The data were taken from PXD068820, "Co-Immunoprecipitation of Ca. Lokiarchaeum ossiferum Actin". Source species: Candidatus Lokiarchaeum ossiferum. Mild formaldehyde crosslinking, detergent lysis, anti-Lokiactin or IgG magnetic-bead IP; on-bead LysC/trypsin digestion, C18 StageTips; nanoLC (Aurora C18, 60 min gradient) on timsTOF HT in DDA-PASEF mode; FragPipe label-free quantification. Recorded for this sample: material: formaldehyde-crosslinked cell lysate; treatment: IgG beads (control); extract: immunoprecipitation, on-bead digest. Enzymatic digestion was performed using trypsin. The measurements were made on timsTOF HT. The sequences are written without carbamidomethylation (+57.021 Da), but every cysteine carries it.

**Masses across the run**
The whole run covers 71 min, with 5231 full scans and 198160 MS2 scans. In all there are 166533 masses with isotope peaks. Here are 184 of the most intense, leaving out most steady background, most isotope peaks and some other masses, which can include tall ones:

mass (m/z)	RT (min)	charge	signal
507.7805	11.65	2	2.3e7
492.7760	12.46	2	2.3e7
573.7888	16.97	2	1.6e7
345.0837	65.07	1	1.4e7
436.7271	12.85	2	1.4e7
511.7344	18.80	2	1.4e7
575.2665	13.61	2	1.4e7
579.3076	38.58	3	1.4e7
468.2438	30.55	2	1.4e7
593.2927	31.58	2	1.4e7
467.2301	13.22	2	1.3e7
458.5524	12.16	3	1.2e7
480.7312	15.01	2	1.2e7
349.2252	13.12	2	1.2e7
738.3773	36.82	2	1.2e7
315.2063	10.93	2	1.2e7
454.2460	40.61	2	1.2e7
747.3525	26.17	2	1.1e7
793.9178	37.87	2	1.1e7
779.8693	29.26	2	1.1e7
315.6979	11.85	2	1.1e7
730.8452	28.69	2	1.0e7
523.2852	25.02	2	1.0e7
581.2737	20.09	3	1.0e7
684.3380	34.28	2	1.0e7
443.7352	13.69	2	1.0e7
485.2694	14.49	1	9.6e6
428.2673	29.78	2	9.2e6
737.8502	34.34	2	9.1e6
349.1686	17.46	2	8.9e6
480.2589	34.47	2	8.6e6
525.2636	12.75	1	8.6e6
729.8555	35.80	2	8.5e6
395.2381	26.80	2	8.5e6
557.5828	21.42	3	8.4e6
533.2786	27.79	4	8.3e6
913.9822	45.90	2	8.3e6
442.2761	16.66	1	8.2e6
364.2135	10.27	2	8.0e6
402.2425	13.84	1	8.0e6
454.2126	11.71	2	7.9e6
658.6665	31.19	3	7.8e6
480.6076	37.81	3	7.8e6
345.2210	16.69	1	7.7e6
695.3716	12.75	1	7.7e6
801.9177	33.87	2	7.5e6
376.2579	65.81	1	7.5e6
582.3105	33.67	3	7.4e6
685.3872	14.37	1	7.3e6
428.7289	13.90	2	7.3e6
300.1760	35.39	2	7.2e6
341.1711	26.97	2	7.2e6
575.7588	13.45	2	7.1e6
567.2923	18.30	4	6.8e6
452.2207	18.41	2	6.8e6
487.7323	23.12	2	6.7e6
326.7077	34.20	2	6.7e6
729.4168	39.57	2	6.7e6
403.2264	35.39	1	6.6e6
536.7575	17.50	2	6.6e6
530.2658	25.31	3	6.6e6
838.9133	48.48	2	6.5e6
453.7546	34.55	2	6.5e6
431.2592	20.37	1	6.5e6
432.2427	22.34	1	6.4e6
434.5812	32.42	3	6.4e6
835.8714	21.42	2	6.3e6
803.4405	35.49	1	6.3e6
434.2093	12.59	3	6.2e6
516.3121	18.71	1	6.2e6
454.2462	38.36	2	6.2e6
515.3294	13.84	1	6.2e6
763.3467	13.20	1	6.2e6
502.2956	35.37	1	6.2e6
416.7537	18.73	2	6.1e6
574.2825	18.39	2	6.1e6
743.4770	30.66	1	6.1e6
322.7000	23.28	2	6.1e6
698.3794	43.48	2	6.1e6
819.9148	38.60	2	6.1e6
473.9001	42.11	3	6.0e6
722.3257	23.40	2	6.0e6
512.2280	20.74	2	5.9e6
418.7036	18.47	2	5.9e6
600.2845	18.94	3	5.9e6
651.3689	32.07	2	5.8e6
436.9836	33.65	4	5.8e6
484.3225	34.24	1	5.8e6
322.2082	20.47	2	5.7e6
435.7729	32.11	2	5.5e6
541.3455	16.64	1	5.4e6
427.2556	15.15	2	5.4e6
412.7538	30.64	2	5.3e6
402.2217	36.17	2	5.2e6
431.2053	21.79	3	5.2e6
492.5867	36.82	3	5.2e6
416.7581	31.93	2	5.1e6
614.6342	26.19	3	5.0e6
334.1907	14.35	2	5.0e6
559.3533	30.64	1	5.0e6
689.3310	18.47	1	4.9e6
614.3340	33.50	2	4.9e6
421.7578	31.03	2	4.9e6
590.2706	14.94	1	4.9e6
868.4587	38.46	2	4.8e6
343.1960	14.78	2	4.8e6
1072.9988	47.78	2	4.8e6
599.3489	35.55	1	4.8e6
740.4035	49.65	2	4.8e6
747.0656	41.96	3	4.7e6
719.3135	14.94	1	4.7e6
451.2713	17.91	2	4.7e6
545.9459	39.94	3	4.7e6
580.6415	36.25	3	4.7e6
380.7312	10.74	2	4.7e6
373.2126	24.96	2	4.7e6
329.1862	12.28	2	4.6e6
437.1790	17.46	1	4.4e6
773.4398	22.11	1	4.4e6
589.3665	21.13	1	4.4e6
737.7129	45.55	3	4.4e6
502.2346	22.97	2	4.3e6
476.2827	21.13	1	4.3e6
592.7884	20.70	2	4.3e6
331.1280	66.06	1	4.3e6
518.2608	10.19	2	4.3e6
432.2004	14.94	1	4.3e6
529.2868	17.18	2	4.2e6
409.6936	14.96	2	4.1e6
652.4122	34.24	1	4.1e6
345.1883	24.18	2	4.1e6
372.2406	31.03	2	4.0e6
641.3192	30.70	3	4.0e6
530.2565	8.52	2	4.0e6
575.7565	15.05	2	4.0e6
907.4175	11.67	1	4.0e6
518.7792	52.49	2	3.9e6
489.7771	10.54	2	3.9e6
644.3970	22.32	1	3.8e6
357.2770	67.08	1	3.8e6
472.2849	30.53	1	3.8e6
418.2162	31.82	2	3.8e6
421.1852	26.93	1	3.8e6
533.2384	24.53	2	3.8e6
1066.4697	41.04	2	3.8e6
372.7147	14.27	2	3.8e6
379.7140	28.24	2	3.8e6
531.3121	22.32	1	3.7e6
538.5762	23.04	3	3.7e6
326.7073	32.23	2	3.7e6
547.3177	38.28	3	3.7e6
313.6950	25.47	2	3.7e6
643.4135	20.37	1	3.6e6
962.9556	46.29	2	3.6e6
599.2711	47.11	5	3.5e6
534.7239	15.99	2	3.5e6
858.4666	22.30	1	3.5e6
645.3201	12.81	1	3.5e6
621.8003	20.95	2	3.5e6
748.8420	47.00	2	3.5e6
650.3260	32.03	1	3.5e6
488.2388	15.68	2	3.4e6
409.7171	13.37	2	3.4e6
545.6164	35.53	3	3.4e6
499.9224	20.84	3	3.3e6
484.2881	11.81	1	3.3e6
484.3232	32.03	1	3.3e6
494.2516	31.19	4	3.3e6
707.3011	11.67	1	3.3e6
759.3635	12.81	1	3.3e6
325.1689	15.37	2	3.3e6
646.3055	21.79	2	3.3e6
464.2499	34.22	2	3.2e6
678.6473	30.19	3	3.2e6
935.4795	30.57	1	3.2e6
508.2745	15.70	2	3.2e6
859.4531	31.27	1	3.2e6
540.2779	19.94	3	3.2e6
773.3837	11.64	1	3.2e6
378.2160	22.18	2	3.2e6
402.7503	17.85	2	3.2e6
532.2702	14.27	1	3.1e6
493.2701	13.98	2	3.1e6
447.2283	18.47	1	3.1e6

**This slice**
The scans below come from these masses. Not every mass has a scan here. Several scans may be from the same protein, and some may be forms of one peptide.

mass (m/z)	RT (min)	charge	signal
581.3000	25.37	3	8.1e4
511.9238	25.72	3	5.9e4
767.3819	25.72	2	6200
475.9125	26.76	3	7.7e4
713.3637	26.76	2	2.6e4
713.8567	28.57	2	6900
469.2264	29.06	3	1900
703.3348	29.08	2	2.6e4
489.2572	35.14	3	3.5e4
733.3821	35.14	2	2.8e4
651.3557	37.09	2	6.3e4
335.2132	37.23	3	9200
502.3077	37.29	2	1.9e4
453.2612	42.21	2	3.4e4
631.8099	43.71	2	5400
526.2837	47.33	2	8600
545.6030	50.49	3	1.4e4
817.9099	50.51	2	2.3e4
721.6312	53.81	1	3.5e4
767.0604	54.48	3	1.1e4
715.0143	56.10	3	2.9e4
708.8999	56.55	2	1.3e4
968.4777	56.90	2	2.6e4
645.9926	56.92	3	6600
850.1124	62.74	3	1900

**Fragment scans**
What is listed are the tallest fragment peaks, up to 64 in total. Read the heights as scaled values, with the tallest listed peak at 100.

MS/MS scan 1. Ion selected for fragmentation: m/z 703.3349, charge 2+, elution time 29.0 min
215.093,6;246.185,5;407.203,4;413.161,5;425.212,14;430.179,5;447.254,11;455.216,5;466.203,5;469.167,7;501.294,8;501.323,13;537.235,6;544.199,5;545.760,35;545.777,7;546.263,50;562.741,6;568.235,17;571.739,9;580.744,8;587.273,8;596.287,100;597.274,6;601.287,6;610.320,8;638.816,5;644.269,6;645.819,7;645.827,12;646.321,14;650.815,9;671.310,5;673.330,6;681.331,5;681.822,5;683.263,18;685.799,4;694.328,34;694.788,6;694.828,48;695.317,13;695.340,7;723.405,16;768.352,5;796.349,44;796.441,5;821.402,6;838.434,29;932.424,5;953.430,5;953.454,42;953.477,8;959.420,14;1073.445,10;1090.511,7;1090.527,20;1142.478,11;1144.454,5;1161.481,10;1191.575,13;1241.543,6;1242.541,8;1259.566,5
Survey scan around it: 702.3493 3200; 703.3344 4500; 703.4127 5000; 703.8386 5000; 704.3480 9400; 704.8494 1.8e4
Ion assignments: 246.185 = y2, 447.254 = y4, 610.320 = y5, 723.405 = y6, 838.434 = y7, 953.454 = y8, 1090.511 = y9, 545.760 = y9 2+, 1191.575 = y10, 596.287 = y10 2+, 645.819 = y11 2+, 568.235 = b5, 683.263 = b6, 796.349 = b7, 959.420 = b8, 1073.445 = b9, 537.235 = b9 2+, 580.744 = b10 2+, 1259.566 = b11, 821.402 = y7-NH3, 587.273 = y10-H2O 2+, 1142.478 = b10-H2O, 571.739 = b10-H2O 2+, 1241.543 = b11-H2O, 1242.541 = b11-NH3, 768.352 = a7, 694.328 = p-H2O 2+, 694.828 = p-NH3 2+, 469.167 = internal THDD
Suggested sequence: DVTHDDLYNSVK
Estimated confidence: 0.99
Alternatives: -

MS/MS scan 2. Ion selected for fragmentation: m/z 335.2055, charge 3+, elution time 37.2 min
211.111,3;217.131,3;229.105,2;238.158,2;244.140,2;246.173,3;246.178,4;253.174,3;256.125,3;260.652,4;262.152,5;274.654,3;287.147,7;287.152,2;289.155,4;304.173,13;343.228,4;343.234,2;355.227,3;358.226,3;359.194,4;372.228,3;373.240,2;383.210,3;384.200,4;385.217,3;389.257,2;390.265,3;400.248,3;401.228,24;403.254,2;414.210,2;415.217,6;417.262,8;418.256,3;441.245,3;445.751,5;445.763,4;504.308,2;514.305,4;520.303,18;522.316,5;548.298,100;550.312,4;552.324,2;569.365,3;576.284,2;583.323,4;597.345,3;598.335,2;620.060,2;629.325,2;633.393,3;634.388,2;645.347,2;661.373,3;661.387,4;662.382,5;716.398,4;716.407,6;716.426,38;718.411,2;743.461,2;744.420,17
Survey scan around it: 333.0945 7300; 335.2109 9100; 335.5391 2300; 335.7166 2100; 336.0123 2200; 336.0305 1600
Ion assignments: 246.178 = y2, 343.234 = y3, 743.461 = y6, 372.228 = y6 2+, 445.763 = y7 2+, 417.262 = b3, 514.305 = b4, 661.387 = b5
Suggested sequence: LFRPFPVK
Estimated confidence: 0.90
Alternatives: -

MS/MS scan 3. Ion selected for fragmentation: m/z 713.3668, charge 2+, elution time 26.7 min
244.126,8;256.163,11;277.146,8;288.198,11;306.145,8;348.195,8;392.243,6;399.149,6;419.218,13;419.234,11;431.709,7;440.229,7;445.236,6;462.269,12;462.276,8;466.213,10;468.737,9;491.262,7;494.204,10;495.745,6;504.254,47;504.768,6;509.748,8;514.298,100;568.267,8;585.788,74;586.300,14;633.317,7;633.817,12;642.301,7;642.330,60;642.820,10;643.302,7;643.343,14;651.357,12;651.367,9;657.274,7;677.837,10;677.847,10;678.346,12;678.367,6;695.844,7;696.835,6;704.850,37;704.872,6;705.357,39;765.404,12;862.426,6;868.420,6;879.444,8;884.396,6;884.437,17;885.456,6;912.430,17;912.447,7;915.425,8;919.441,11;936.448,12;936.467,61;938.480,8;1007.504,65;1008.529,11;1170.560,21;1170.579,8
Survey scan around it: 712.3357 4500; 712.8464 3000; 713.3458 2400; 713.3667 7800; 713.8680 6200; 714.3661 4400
Ion assignments: 514.298 = y4, 651.357 = y5, 765.404 = y6, 879.444 = y7, 440.229 = y7 2+, 936.467 = y8, 468.737 = y8 2+, 1007.504 = y9, 504.254 = y9 2+, 1170.560 = y10, 585.788 = y10 2+, 642.330 = y11 2+, 677.847 = y12 2+, 256.163 = b3, 419.234 = b4, 912.430 = b9, 862.426 = y7-NH3, 431.709 = y7-NH3 2+, 919.441 = y8-NH3, 495.745 = y9-NH3 2+, 633.317 = y11-H2O 2+, 633.817 = y11-NH3 2+, 884.437 = a9, 704.850 = p-NH3 2+, 348.195 = internal ALY, 678.346 = y12 2+ iso1, 705.357 = p-NH3 2+ iso1
Suggested sequence: AALYAGNNHPEIR
Estimated confidence: 0.99
Alternatives: -

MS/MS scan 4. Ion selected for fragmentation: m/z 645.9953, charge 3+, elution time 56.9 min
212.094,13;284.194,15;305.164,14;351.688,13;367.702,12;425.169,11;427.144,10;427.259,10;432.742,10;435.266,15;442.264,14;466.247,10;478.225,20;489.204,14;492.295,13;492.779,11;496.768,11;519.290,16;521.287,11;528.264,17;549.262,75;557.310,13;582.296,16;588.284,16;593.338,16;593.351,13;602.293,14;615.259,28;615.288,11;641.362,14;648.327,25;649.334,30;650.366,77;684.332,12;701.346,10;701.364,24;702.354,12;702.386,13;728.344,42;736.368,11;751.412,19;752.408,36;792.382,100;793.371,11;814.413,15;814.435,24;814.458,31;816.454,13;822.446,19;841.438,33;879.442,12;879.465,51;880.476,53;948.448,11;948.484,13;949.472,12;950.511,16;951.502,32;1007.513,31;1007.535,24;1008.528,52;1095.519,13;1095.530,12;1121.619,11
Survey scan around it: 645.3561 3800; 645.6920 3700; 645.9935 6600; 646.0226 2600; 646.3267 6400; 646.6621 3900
Ion assignments: 478.225 = y4, 549.262 = y5, 648.327 = y6, 792.382 = y8, 948.484 = y10, 1095.530 = y11, 615.259 = b6, 728.344 = b7, 841.438 = b8, 702.386 = y14-NH3 2+
Suggested sequence: AEDAEVLIFGVGSVASESR
Estimated confidence: 0.90
Alternatives: -

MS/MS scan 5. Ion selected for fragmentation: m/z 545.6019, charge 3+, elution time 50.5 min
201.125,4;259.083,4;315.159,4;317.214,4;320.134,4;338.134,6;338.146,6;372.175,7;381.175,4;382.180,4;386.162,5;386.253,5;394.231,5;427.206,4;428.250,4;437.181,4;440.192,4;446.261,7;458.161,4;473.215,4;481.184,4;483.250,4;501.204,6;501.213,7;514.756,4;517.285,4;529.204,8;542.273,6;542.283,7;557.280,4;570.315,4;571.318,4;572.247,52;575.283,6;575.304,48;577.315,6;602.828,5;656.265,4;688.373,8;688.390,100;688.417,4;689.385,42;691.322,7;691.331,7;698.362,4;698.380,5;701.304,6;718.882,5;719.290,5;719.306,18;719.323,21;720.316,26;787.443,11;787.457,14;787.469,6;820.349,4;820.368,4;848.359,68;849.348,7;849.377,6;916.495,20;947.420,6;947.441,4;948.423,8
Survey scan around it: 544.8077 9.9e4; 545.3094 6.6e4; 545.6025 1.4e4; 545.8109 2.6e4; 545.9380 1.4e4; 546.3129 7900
Ion assignments: 317.214 = y3, 446.261 = y4, 575.304 = y5, 688.390 = y6, 787.457 = y7, 394.231 = y7 2+, 916.495 = y8, 338.146 = b3, 501.213 = b4, 572.247 = b5, 719.323 = b6, 848.359 = b7, 947.420 = b8, 201.125 = y2-NH3, 428.250 = y4-H2O, 320.134 = b3-H2O, 701.304 = b6-H2O, 473.215 = a4, 691.322 = a6, 820.368 = a7, 372.175 = internal IEE
Suggested sequence: AHEYAFEVIEEVAK
Estimated confidence: 0.99
Alternatives: -

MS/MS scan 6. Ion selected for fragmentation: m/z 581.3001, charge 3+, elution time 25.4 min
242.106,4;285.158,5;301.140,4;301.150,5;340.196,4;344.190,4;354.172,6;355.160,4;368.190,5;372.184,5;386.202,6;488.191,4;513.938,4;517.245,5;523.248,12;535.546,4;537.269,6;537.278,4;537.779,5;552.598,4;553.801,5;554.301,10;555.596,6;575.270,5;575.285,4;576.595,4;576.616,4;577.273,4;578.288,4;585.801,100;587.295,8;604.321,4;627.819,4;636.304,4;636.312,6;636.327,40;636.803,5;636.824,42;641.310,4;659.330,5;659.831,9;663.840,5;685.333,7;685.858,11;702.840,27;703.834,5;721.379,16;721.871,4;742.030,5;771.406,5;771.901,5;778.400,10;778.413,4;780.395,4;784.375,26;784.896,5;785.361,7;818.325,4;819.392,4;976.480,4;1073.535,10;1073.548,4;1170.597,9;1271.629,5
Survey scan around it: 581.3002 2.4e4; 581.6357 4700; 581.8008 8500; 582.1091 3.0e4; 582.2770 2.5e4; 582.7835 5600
Ion assignments: 976.480 = y9, 1073.535 = y10, 537.278 = y10 2+, 1170.597 = y11, 585.801 = y11 2+, 1271.629 = y12, 636.327 = y12 2+, 685.858 = y13 2+, 721.379 = y14 2+, 778.400 = y15 2+, 301.150 = b3, 372.184 = b4, 285.158 = y5-NH3 2+, 553.801 = y11-CH4SO 2+, 604.321 = y12-CH4SO 2+, 627.819 = y12-NH3 2+, 354.172 = b4-H2O, 355.160 = b4-NH3, 554.301 = b6-H2O, 386.202 = internal NAVT, 537.779 = y10 2+ iso1, 636.824 = y12 2+ iso1
Suggested sequence: SVNAVTPPGM(ox)SVRPEGK
Estimated confidence: 0.90
Alternatives: -

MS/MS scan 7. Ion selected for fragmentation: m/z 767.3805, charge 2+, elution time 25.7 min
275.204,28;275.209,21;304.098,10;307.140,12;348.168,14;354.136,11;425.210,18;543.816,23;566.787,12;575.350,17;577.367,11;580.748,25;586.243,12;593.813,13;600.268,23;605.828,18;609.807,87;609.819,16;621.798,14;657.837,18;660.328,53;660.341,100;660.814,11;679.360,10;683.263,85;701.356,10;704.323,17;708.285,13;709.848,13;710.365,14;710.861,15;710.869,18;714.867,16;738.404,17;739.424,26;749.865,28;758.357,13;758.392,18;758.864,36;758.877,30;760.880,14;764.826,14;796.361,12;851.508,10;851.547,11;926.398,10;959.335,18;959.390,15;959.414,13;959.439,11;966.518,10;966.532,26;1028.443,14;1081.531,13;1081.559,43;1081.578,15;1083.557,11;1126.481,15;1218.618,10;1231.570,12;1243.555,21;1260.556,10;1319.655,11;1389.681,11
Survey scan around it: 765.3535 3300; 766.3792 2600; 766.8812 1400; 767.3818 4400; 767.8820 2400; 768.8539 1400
Compared with scan 1, the neutral mass is about 128.09 Da heavier. The peaks in common include scan 1's b6, b7, b8 and b10 2+. Moved by the same mass: that scan's y4 to 575.350 (y5 here), y5 to 738.404 (y6 here), y6 to 851.508 (y7 here), y7 to 966.532 (y8 here), y8 to 1081.559 (y9 here).
Ion assignments: 275.209 = y2, 575.350 = y5, 738.404 = y6, 851.508 = y7, 966.532 = y8, 1081.559 = y9, 1218.618 = y10, 609.807 = y10 2+, 1319.655 = y11, 660.328 = y11 2+, 683.263 = b6, 796.361 = b7, 959.414 = b8, 580.748 = b10 2+, 701.356 = y12-NH3 2+, 758.864 = p-NH3 2+
Suggested sequence: DVTHDDLYNSVKK
Estimated confidence: 0.99
Alternatives: -

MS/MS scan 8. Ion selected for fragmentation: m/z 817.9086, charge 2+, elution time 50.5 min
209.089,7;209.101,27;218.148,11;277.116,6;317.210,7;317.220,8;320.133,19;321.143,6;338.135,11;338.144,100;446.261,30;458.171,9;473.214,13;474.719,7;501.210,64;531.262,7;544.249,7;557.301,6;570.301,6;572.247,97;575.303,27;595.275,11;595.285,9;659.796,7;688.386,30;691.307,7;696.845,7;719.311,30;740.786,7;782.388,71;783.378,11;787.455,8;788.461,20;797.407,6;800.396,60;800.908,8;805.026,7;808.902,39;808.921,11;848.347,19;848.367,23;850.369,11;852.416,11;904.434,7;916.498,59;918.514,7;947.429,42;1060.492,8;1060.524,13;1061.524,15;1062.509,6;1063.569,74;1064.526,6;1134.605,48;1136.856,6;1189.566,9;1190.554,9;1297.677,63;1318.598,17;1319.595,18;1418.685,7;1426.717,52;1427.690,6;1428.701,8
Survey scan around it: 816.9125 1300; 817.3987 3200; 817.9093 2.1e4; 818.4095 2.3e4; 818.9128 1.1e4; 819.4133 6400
The same neutral mass as scan 5, at another charge and at about the same time. Recurring here: scan 5's b7, b8, y3, y4, y5, y6, y7 and y8.
Ion assignments: 218.148 = y2, 317.220 = y3, 446.261 = y4, 575.303 = y5, 688.386 = y6, 787.455 = y7, 916.498 = y8, 1063.569 = y9, 1134.605 = y10, 1297.677 = y11, 1426.717 = y12, 782.388 = y13 2+, 209.101 = b2, 338.144 = b3, 501.210 = b4, 572.247 = b5, 719.311 = b6, 848.367 = b7, 947.429 = b8, 1060.524 = b9, 1189.566 = b10, 595.275 = b10 2+, 1318.598 = b11, 659.796 = b11 2+, 557.301 = y5-H2O, 320.133 = b3-H2O, 473.214 = a4, 544.249 = a5, 808.902 = p-H2O 2+, 277.116 = internal FE, 1061.524 = b9 iso1, 1319.595 = b11 iso1
Suggested sequence: AHEYAFEVIEEVAK
Estimated confidence: 0.99
Alternatives: -

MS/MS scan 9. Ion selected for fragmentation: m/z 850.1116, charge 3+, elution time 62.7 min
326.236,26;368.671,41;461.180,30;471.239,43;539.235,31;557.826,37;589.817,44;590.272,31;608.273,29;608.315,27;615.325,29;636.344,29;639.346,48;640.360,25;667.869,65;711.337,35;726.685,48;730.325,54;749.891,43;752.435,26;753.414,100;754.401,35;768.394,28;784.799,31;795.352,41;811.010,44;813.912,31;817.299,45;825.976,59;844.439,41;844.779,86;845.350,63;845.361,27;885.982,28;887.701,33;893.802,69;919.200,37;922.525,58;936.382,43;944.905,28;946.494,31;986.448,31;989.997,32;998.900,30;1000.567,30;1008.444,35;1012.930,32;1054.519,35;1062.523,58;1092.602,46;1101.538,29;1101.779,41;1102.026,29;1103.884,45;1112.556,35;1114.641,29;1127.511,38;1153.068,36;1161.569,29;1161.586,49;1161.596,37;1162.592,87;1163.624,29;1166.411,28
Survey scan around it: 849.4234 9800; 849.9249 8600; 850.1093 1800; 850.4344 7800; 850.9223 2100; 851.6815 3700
Ion assignments: 639.346 = y5, 752.435 = y6, 922.525 = y8, 636.344 = y11 2+, 1062.523 = y18 2+, 1161.586 = y20 2+, 1114.641 = b10, 557.826 = b10 2+, 667.869 = b12 2+, 813.912 = b14 2+, 1153.068 = y20-NH3 2+, 946.494 = b17-H2O 2+, 844.439 = p-NH3 3+, 844.779 = p-NH3 3+ iso1
Suggested sequence: LIVVFDRDVGYGYEGILSYELK
Estimated confidence: 0.90
Alternatives: -

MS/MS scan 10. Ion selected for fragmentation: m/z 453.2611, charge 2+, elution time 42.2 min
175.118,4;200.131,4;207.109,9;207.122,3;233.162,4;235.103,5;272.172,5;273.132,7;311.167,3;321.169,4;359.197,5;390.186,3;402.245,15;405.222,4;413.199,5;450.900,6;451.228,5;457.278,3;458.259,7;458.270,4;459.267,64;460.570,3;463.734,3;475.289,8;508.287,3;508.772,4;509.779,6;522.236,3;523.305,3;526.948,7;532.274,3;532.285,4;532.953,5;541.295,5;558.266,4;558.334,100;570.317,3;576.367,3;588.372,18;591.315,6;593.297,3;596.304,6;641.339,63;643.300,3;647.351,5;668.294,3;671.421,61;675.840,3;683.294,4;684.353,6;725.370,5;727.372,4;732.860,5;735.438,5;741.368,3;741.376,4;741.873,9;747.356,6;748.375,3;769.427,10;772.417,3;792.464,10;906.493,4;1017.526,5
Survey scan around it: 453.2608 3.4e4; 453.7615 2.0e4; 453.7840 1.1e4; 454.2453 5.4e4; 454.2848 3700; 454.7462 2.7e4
Ion assignments: 175.118 = y1, 402.245 = y4, 459.267 = y5, 558.334 = y6, 671.421 = y7
Suggested sequence: SFIVGLGGR
Estimated confidence: 0.99
Alternatives: -

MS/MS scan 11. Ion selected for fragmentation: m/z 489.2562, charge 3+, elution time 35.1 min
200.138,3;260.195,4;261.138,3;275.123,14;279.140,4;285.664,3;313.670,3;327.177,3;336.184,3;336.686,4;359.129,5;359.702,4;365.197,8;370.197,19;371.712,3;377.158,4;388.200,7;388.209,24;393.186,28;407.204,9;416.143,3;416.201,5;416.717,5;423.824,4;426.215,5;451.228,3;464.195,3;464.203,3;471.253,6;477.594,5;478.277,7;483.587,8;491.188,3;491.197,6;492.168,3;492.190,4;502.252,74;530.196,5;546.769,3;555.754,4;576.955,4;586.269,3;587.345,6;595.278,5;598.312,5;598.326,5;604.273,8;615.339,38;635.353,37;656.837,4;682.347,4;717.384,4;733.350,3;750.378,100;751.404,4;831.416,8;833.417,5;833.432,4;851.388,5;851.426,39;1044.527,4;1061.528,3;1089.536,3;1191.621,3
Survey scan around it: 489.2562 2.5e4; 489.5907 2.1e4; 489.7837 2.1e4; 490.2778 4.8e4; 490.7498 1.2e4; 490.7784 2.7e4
Ion assignments: 260.195 = y2, 635.353 = y5, 750.378 = y6, 851.426 = y7, 426.215 = y7 2+, 1191.621 = y10, 275.123 = b2, 388.209 = b3, 502.252 = b4, 615.339 = b5, 831.416 = b7, 546.769 = b9 2+, 471.253 = y4-NH3, 733.350 = y6-NH3, 833.417 = y7-H2O, 1061.528 = y9-NH3, 370.197 = b3-H2O, 598.312 = b5-NH3, 407.204 = b7-H2O 2+, 595.278 = b10-NH3 2+, 587.345 = a5, 483.587 = p-NH3 3+, 478.277 = internal HINL, 491.188 = internal DFNN
Suggested sequence: HHINLTDFNNIK
Estimated confidence: 0.99
Alternatives: -

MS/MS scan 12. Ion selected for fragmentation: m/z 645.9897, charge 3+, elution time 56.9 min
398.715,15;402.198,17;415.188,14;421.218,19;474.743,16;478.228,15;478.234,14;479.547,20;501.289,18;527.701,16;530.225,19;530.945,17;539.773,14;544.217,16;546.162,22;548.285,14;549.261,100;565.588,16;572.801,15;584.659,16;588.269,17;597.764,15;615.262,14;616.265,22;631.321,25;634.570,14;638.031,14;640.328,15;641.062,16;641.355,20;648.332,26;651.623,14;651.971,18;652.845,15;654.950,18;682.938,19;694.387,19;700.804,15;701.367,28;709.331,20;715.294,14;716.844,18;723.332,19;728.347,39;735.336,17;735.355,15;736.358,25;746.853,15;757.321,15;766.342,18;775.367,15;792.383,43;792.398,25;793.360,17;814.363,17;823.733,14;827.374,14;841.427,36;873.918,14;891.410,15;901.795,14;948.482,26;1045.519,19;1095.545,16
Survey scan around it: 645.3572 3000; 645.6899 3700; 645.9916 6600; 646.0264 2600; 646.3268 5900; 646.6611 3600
Same precursor as scan 4 and at about the same time. Shared peaks include that scan's b7, b8, y4, y5, y6, y8, y10 and y11.
Ion assignments: 478.228 = y4, 549.261 = y5, 648.332 = y6, 735.355 = y7, 792.383 = y8, 948.482 = y10, 474.743 = y10 2+, 1095.545 = y11, 548.285 = y11 2+, 615.262 = b6, 728.347 = b7, 841.427 = b8, 1045.519 = b10, 775.367 = y8-NH3, 652.845 = y13-NH3 2+, 640.328 = p-NH3 3+
Suggested sequence: AEDAEVLIFGVGSVASESR
Estimated confidence: 0.99
Alternatives: -

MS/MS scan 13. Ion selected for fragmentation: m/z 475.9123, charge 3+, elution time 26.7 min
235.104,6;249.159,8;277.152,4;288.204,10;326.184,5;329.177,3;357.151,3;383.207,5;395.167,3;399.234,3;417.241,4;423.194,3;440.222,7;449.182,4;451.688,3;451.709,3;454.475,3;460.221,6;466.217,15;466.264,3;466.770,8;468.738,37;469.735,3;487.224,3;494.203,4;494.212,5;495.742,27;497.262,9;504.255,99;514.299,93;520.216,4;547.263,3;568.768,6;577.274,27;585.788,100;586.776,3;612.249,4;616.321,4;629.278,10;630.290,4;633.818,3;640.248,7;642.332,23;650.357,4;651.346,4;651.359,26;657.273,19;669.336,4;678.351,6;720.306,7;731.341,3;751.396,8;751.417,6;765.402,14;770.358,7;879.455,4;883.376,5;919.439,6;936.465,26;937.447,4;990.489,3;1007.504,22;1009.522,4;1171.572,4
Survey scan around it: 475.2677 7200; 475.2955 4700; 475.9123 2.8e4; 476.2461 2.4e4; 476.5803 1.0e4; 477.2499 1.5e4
The same neutral mass as scan 3, at another charge and at about the same time. Shared peaks include that scan's y6, y7 2+, y8, y8 2+, y9, y9 2+, y10 2+ and y11 2+.
Ion assignments: 288.204 = y2, 514.299 = y4, 651.359 = y5, 326.184 = y5 2+, 765.402 = y6, 383.207 = y6 2+, 440.222 = y7 2+, 936.465 = y8, 468.738 = y8 2+, 1007.504 = y9, 504.255 = y9 2+, 585.788 = y10 2+, 642.332 = y11 2+, 399.234 = y3-H2O, 919.439 = y8-NH3, 460.221 = y8-NH3 2+, 495.742 = y9-NH3 2+, 577.274 = y10-NH3 2+, 633.818 = y11-NH3 2+, 669.336 = y12-NH3 2+, 357.151 = internal AGNN
Suggested sequence: AALYAGNNHPEIR
Estimated confidence: 0.99
Alternatives: -

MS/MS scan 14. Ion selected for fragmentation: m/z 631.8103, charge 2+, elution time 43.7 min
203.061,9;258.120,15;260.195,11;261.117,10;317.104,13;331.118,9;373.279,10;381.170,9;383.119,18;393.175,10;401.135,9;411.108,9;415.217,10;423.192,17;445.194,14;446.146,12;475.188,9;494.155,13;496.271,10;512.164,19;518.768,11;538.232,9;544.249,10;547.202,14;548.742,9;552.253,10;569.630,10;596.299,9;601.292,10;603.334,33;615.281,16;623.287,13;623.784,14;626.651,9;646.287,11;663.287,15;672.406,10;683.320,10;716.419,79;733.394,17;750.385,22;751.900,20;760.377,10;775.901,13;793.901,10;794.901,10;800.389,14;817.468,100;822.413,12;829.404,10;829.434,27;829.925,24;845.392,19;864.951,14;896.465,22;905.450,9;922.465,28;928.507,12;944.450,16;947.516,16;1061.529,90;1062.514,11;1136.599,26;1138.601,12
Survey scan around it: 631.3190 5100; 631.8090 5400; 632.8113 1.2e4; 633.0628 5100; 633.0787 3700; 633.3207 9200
Ion assignments: 260.195 = y2, 373.279 = y3, 603.334 = y5, 716.419 = y6, 817.468 = y7, 1061.529 = y9, 317.104 = b3, 446.146 = b4, 547.202 = b5, 928.507 = y8-H2O, 623.287 = p-NH3 2+, 445.194 = internal TLDD, 623.784 = p-NH3 2+ iso1
Suggested sequence: SNDETLDDILK
Estimated confidence: 0.99
Alternatives: -

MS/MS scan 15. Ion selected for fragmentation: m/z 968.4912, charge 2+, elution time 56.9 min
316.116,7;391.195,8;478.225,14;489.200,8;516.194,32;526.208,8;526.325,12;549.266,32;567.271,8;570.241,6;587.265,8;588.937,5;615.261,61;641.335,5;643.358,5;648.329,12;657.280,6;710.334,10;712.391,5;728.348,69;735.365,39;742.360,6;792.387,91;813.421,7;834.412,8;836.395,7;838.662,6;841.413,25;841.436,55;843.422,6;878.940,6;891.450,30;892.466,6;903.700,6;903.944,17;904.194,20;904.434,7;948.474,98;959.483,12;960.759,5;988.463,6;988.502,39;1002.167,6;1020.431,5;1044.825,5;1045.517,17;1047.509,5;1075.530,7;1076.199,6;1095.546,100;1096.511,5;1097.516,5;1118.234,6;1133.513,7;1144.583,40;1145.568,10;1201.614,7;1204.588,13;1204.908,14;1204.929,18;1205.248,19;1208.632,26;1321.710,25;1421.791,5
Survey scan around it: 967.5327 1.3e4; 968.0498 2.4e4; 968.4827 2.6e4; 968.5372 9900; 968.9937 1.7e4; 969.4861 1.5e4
The same neutral mass as scan 4, in a different charge state and at about the same time. The peaks in common include scan 4's b7, b8, y4, y5, y6, y8, y10 and y11.
Ion assignments: 391.195 = y3, 478.225 = y4, 549.266 = y5, 648.329 = y6, 735.365 = y7, 792.387 = y8, 891.450 = y9, 948.474 = y10, 1095.546 = y11, 1208.632 = y12, 1321.710 = y13, 316.116 = b3, 516.194 = b5, 615.261 = b6, 728.348 = b7, 841.436 = b8, 988.502 = b9, 1045.517 = b10, 1144.583 = b11, 1201.614 = b12, 710.334 = b7-H2O, 587.265 = a6, 959.483 = p-H2O 2+
Suggested sequence: AEDAEVLIFGVGSVASESR
Estimated confidence: 0.99
Alternatives: -

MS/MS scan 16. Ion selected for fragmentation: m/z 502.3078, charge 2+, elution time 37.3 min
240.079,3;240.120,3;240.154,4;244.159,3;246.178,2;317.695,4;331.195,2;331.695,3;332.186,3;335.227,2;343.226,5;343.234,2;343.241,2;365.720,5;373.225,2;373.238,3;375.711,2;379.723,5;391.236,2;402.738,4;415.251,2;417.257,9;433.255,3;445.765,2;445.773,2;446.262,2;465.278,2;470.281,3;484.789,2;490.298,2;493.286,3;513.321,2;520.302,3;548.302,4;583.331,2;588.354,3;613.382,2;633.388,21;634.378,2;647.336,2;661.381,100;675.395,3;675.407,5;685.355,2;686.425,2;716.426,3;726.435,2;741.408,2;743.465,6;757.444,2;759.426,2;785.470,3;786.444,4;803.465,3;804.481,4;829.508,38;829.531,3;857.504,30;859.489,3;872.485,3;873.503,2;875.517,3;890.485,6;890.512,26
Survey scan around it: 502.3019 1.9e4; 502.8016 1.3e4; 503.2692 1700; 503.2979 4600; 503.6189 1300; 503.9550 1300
The same neutral mass as scan 2, in a different charge state and at about the same time. Recurring here: scan 2's b3, b5, y2, y3, y6 and y7 2+.
Ion assignments: 246.178 = y2, 343.234 = y3, 490.298 = y4, 743.465 = y6, 890.512 = y7, 445.765 = y7 2+, 417.257 = b3, 661.381 = b5, 331.195 = b5 2+, 379.723 = b6 2+, 857.504 = b7, 726.435 = y6-NH3, 873.503 = y7-NH3, 741.408 = b6-NH3, 633.388 = a5, 829.508 = a7
Suggested sequence: LFRPFPVK
Estimated confidence: 0.99
Alternatives: -

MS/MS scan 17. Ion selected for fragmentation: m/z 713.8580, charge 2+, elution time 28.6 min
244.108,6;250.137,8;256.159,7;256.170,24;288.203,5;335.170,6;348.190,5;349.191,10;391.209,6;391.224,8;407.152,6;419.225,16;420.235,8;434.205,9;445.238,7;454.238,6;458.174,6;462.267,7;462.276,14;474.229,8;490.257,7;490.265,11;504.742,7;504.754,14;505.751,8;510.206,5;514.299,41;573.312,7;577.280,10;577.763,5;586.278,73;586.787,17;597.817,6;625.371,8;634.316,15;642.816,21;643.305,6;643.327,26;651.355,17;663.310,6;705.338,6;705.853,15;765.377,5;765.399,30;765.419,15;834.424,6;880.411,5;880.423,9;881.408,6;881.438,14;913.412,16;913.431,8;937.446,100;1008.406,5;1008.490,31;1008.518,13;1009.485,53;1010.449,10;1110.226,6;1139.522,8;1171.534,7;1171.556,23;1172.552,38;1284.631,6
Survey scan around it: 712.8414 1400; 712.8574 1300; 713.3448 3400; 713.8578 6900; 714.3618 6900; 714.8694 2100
Relative to scan 3, the neutral mass is about 0.98 Da heavier. The peaks in common include that scan's b3, b4, y4, y5 and y6. Shifted by that mass, divided by the ion's charge: scan 3's b9 to 913.412, y7 to 880.423, y8 to 937.446, y9 to 1008.490, y9 2+ to 504.742.
Ion assignments: 288.203 = y2, 514.299 = y4, 651.355 = y5, 765.399 = y6, 880.423 = y7, 937.446 = y8, 1008.490 = y9, 504.742 = y9 2+, 1171.556 = y10, 586.278 = y10 2+, 1284.631 = y11, 642.816 = y11 2+, 256.170 = b3, 419.225 = b4, 490.265 = b5, 913.412 = b9, 1139.522 = b11, 577.280 = y10-H2O 2+, 577.763 = y10-NH3 2+, 634.316 = y11-NH3 2+, 462.267 = a5, 705.338 = p-NH3 2+, 348.190 = internal ALY
Suggested sequence: AALYAGN(deam)NHPEIR
Estimated confidence: 0.98
Alternatives: -

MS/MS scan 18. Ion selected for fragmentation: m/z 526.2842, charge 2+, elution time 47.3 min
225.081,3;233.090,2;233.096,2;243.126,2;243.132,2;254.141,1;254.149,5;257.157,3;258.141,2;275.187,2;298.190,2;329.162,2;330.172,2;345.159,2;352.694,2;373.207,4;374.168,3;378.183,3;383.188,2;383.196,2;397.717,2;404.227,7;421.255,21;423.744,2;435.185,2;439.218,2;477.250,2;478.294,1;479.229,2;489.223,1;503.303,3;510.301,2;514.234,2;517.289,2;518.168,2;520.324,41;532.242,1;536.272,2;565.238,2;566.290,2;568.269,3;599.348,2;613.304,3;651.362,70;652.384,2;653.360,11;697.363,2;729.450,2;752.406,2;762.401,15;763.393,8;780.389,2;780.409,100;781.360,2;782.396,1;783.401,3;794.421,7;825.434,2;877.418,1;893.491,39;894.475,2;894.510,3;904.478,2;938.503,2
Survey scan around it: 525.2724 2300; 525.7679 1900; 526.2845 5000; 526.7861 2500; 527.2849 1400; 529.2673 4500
Ion assignments: 421.255 = y3, 520.324 = y4, 651.362 = y5, 780.409 = y6, 893.491 = y7, 532.242 = b5, 257.157 = y2-NH3, 404.227 = y3-NH3, 503.303 = y4-NH3, 762.401 = y6-H2O, 254.149 = b3-H2O, 383.196 = b4-H2O, 514.234 = b5-H2O, 613.304 = b6-H2O, 243.132 = internal LE, 378.183 = internal MVF, 477.250 = internal MVFV
Suggested sequence: GTLEMVFVR
Estimated confidence: 0.99
Alternatives: -

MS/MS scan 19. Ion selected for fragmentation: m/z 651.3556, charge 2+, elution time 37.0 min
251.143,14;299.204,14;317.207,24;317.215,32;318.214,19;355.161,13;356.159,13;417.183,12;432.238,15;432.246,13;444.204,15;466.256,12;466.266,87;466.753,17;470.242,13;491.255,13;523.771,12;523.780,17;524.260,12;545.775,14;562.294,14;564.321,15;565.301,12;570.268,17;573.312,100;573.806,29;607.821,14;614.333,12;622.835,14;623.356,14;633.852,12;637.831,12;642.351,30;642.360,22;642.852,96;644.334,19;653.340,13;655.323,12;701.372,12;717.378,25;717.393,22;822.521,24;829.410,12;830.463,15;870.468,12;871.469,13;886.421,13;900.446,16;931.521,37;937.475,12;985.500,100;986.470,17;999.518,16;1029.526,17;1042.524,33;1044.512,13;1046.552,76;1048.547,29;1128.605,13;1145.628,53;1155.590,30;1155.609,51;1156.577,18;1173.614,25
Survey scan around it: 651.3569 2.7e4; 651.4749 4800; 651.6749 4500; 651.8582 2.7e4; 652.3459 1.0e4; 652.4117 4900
Ion assignments: 317.215 = y3, 432.246 = y4, 717.393 = y6, 830.463 = y7, 931.521 = y8, 466.266 = y8 2+, 1046.552 = y9, 523.780 = y9 2+, 1145.628 = y10, 573.312 = y10 2+, 622.835 = y11 2+, 870.468 = b8, 985.500 = b9, 1042.524 = b10, 1155.609 = b11, 1029.526 = y9-NH3, 1128.605 = y10-NH3, 614.333 = y11-NH3 2+, 642.351 = p-H2O 2+, 642.852 = p-NH3 2+, 871.469 = b8 iso1
Suggested sequence: GVVDTLREDGLK
Estimated confidence: 0.99
Alternatives: -

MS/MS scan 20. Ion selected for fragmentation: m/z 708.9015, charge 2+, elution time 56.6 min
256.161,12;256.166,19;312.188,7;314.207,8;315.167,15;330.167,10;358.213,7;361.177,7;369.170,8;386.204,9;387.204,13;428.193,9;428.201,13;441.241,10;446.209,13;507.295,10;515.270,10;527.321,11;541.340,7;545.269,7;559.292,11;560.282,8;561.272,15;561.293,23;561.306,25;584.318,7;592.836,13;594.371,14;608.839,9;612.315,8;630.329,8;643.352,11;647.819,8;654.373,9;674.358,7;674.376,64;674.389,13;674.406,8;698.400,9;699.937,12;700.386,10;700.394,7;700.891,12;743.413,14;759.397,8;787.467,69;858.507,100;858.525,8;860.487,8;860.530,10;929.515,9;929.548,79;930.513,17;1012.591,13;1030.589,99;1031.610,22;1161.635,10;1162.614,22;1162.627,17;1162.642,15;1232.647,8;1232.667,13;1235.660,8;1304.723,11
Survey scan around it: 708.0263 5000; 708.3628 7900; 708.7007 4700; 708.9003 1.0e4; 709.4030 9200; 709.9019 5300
Ion assignments: 561.293 = y5, 674.389 = y6, 787.467 = y7, 858.507 = y8, 929.548 = y9, 1030.589 = y10, 1161.635 = y11, 1232.667 = y12, 256.166 = b3, 387.204 = b4, 559.292 = b6, 630.329 = b7, 743.413 = b8, 1012.591 = y10-H2O, 643.352 = y13-H2O 2+, 612.315 = b7-H2O, 700.386 = p-NH3 2+, 314.207 = internal ILS, 700.891 = p-NH3 2+ iso1
Suggested sequence: IAAMTAAILSLGER
Estimated confidence: 0.99
Alternatives: -

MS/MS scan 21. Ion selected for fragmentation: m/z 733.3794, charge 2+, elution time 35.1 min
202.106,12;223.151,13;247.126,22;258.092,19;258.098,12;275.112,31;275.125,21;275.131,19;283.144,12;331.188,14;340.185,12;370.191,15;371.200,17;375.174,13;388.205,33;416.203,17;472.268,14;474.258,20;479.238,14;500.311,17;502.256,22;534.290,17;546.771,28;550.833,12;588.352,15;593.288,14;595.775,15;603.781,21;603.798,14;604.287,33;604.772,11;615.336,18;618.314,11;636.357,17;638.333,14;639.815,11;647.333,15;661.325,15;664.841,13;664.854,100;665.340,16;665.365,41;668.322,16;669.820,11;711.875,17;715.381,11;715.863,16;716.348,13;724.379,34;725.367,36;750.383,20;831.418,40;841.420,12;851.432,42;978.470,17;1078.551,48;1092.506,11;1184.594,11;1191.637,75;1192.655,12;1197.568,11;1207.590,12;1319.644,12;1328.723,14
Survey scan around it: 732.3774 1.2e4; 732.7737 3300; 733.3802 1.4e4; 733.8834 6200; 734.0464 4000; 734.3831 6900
The same neutral mass as scan 11, at another charge and at about the same time. Shared peaks include scan 11's b3, b4, b5, b7, b9 2+, y6, y7 and y10.
Ion assignments: 750.383 = y6, 851.432 = y7, 1078.551 = y9, 1191.637 = y10, 664.854 = y11 2+, 275.125 = b2, 388.205 = b3, 502.256 = b4, 615.336 = b5, 831.418 = b7, 416.203 = b7 2+, 978.470 = b8, 1092.506 = b9, 546.771 = b9 2+, 603.781 = b10 2+, 1319.644 = b11, 618.314 = y5-NH3, 247.126 = a2, 474.258 = a4, 724.379 = p-H2O 2+
Suggested sequence: HHINLTDFNNIK
Estimated confidence: 0.99
Alternatives: -

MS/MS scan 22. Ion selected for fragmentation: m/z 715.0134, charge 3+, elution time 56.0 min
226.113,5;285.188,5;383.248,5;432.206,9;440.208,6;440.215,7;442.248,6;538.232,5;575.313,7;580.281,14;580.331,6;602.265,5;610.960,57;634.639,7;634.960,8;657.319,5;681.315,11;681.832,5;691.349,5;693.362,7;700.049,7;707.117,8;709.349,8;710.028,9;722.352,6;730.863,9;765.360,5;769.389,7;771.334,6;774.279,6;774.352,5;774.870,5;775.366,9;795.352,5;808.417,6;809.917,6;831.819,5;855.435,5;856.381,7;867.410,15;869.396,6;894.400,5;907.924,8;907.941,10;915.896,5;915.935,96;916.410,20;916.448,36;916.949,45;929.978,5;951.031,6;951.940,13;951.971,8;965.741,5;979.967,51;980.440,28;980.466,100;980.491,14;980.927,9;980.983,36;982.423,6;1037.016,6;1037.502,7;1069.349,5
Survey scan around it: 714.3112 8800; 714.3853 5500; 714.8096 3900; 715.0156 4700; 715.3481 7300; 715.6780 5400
Ion assignments: 681.315 = y11 2+, 730.863 = y12 2+, 867.410 = y14 2+, 915.935 = y15 2+, 634.639 = y16 3+, 979.967 = y17 2+, 765.360 = y13-H2O 2+, 709.349 = p-NH3 3+, 980.466 = y17 2+ iso1
Suggested sequence: ALGAPWSVWTDHQDAFSVR
Estimated confidence: 0.90
Alternatives: -

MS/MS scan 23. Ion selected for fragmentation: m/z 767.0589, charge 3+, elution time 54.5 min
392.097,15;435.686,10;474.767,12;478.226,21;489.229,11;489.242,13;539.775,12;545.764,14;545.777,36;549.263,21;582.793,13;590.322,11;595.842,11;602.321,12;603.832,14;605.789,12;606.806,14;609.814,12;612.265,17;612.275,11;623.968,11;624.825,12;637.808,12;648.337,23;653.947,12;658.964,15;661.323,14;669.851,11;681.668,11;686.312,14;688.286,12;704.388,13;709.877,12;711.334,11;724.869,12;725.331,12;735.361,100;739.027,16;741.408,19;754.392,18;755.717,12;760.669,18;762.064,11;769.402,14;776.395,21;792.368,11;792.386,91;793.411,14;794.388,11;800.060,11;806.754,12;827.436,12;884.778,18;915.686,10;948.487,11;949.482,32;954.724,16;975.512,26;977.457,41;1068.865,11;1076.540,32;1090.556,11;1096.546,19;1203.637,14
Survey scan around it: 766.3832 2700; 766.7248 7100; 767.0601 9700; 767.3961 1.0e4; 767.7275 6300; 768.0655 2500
Ion assignments: 478.226 = y4, 549.263 = y5, 648.337 = y6, 735.361 = y7, 792.386 = y8, 948.487 = y10, 977.457 = b9, 489.229 = b9 2+, 1090.556 = b10, 545.777 = b10 2+, 1203.637 = b11, 602.321 = b11 2+, 949.482 = y10 iso1
Suggested sequence: AYKAEDAEVLIFGVGSVASESR as its M+1 isotope
Estimated confidence: 0.90
Alternatives: -

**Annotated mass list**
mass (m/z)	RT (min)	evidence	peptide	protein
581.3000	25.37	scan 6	SVNAVTPPGM(ox)SVRPEGK	Ketoisovalerate oxidoreductase subunit VorA (A0ABY6HU73)
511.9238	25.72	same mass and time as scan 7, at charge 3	DVTHDDLYNSVKK	Ketoisovalerate oxidoreductase subunit VorA (A0ABY6HU73)
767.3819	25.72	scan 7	DVTHDDLYNSVKK	Ketoisovalerate oxidoreductase subunit VorA (A0ABY6HU73)
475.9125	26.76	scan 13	AALYAGNNHPEIR	Ketoisovalerate oxidoreductase subunit VorA (A0ABY6HU73)
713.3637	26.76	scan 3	AALYAGNNHPEIR	Ketoisovalerate oxidoreductase subunit VorA (A0ABY6HU73)
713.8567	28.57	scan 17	AALYAGN(deam)NHPEIR	Ketoisovalerate oxidoreductase subunit VorA (A0ABY6HU73)
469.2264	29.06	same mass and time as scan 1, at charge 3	DVTHDDLYNSVK	Ketoisovalerate oxidoreductase subunit VorA (A0ABY6HU73)
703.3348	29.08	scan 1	DVTHDDLYNSVK	Ketoisovalerate oxidoreductase subunit VorA (A0ABY6HU73)
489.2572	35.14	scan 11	HHINLTDFNNIK	Ketoisovalerate oxidoreductase subunit VorA (A0ABY6HU73)
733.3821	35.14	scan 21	HHINLTDFNNIK	Ketoisovalerate oxidoreductase subunit VorA (A0ABY6HU73)
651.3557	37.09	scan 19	GVVDTLREDGLK	Ketoisovalerate oxidoreductase subunit VorA (A0ABY6HU73)
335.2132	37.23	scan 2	LFRPFPVK	Ketoisovalerate oxidoreductase subunit VorA (A0ABY6HU73)
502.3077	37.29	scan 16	LFRPFPVK	Ketoisovalerate oxidoreductase subunit VorA (A0ABY6HU73)
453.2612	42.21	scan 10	SFIVGLGGR	Ketoisovalerate oxidoreductase subunit VorA (A0ABY6HU73)
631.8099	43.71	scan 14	SNDETLDDILK	Roadblock/LAMTOR2 domain-containing protein (A0ABY6HNG1)
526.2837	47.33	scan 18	GTLEMVFVR	Roadblock/LAMTOR2 domain-containing protein (A0ABY6HNG1)
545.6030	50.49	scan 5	AHEYAFEVIEEVAK	Ketoisovalerate oxidoreductase subunit VorA (A0ABY6HU73)
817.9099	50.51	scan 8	AHEYAFEVIEEVAK	Ketoisovalerate oxidoreductase subunit VorA (A0ABY6HU73)
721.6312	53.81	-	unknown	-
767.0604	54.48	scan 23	AYKAEDAEVLIFGVGSVASESR as its M+1 isotope	Ketoisovalerate oxidoreductase subunit VorA (A0ABY6HU73)
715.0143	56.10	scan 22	ALGAPWSVWTDHQDAFSVR	Ketoisovalerate oxidoreductase subunit VorA (A0ABY6HU73)
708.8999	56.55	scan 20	IAAMTAAILSLGER	Roadblock/LAMTOR2 domain-containing protein (A0ABY6HNG1)
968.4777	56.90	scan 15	AEDAEVLIFGVGSVASESR	Ketoisovalerate oxidoreductase subunit VorA (A0ABY6HU73)
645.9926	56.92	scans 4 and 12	AEDAEVLIFGVGSVASESR	Ketoisovalerate oxidoreductase subunit VorA (A0ABY6HU73)
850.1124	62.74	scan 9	LIVVFDRDVGYGYEGILSYELK	Ketoisovalerate oxidoreductase subunit VorA (A0ABY6HU73)

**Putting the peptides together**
- Scans 1, 2, 3, 4, 5, 6, 7, 8, 9, 10, 11, 12, 13, 15, 16, 17, 19, 21, 22 and 23: 13 peptides of Ketoisovalerate oxidoreductase subunit VorA (NEF87_002289, A0ABY6HU73). These scans cover residues 111-129, 197-225, 239-252, 269-302, 310-317 and 328-384 of its 417 residues.
- Scans 14, 18 and 20: 3 peptides of Roadblock/LAMTOR2 domain-containing protein (NEF87_001343, A0ABY6HNG1). These scans cover residues 2-12, 47-60 and 68-76 of its 121 residues.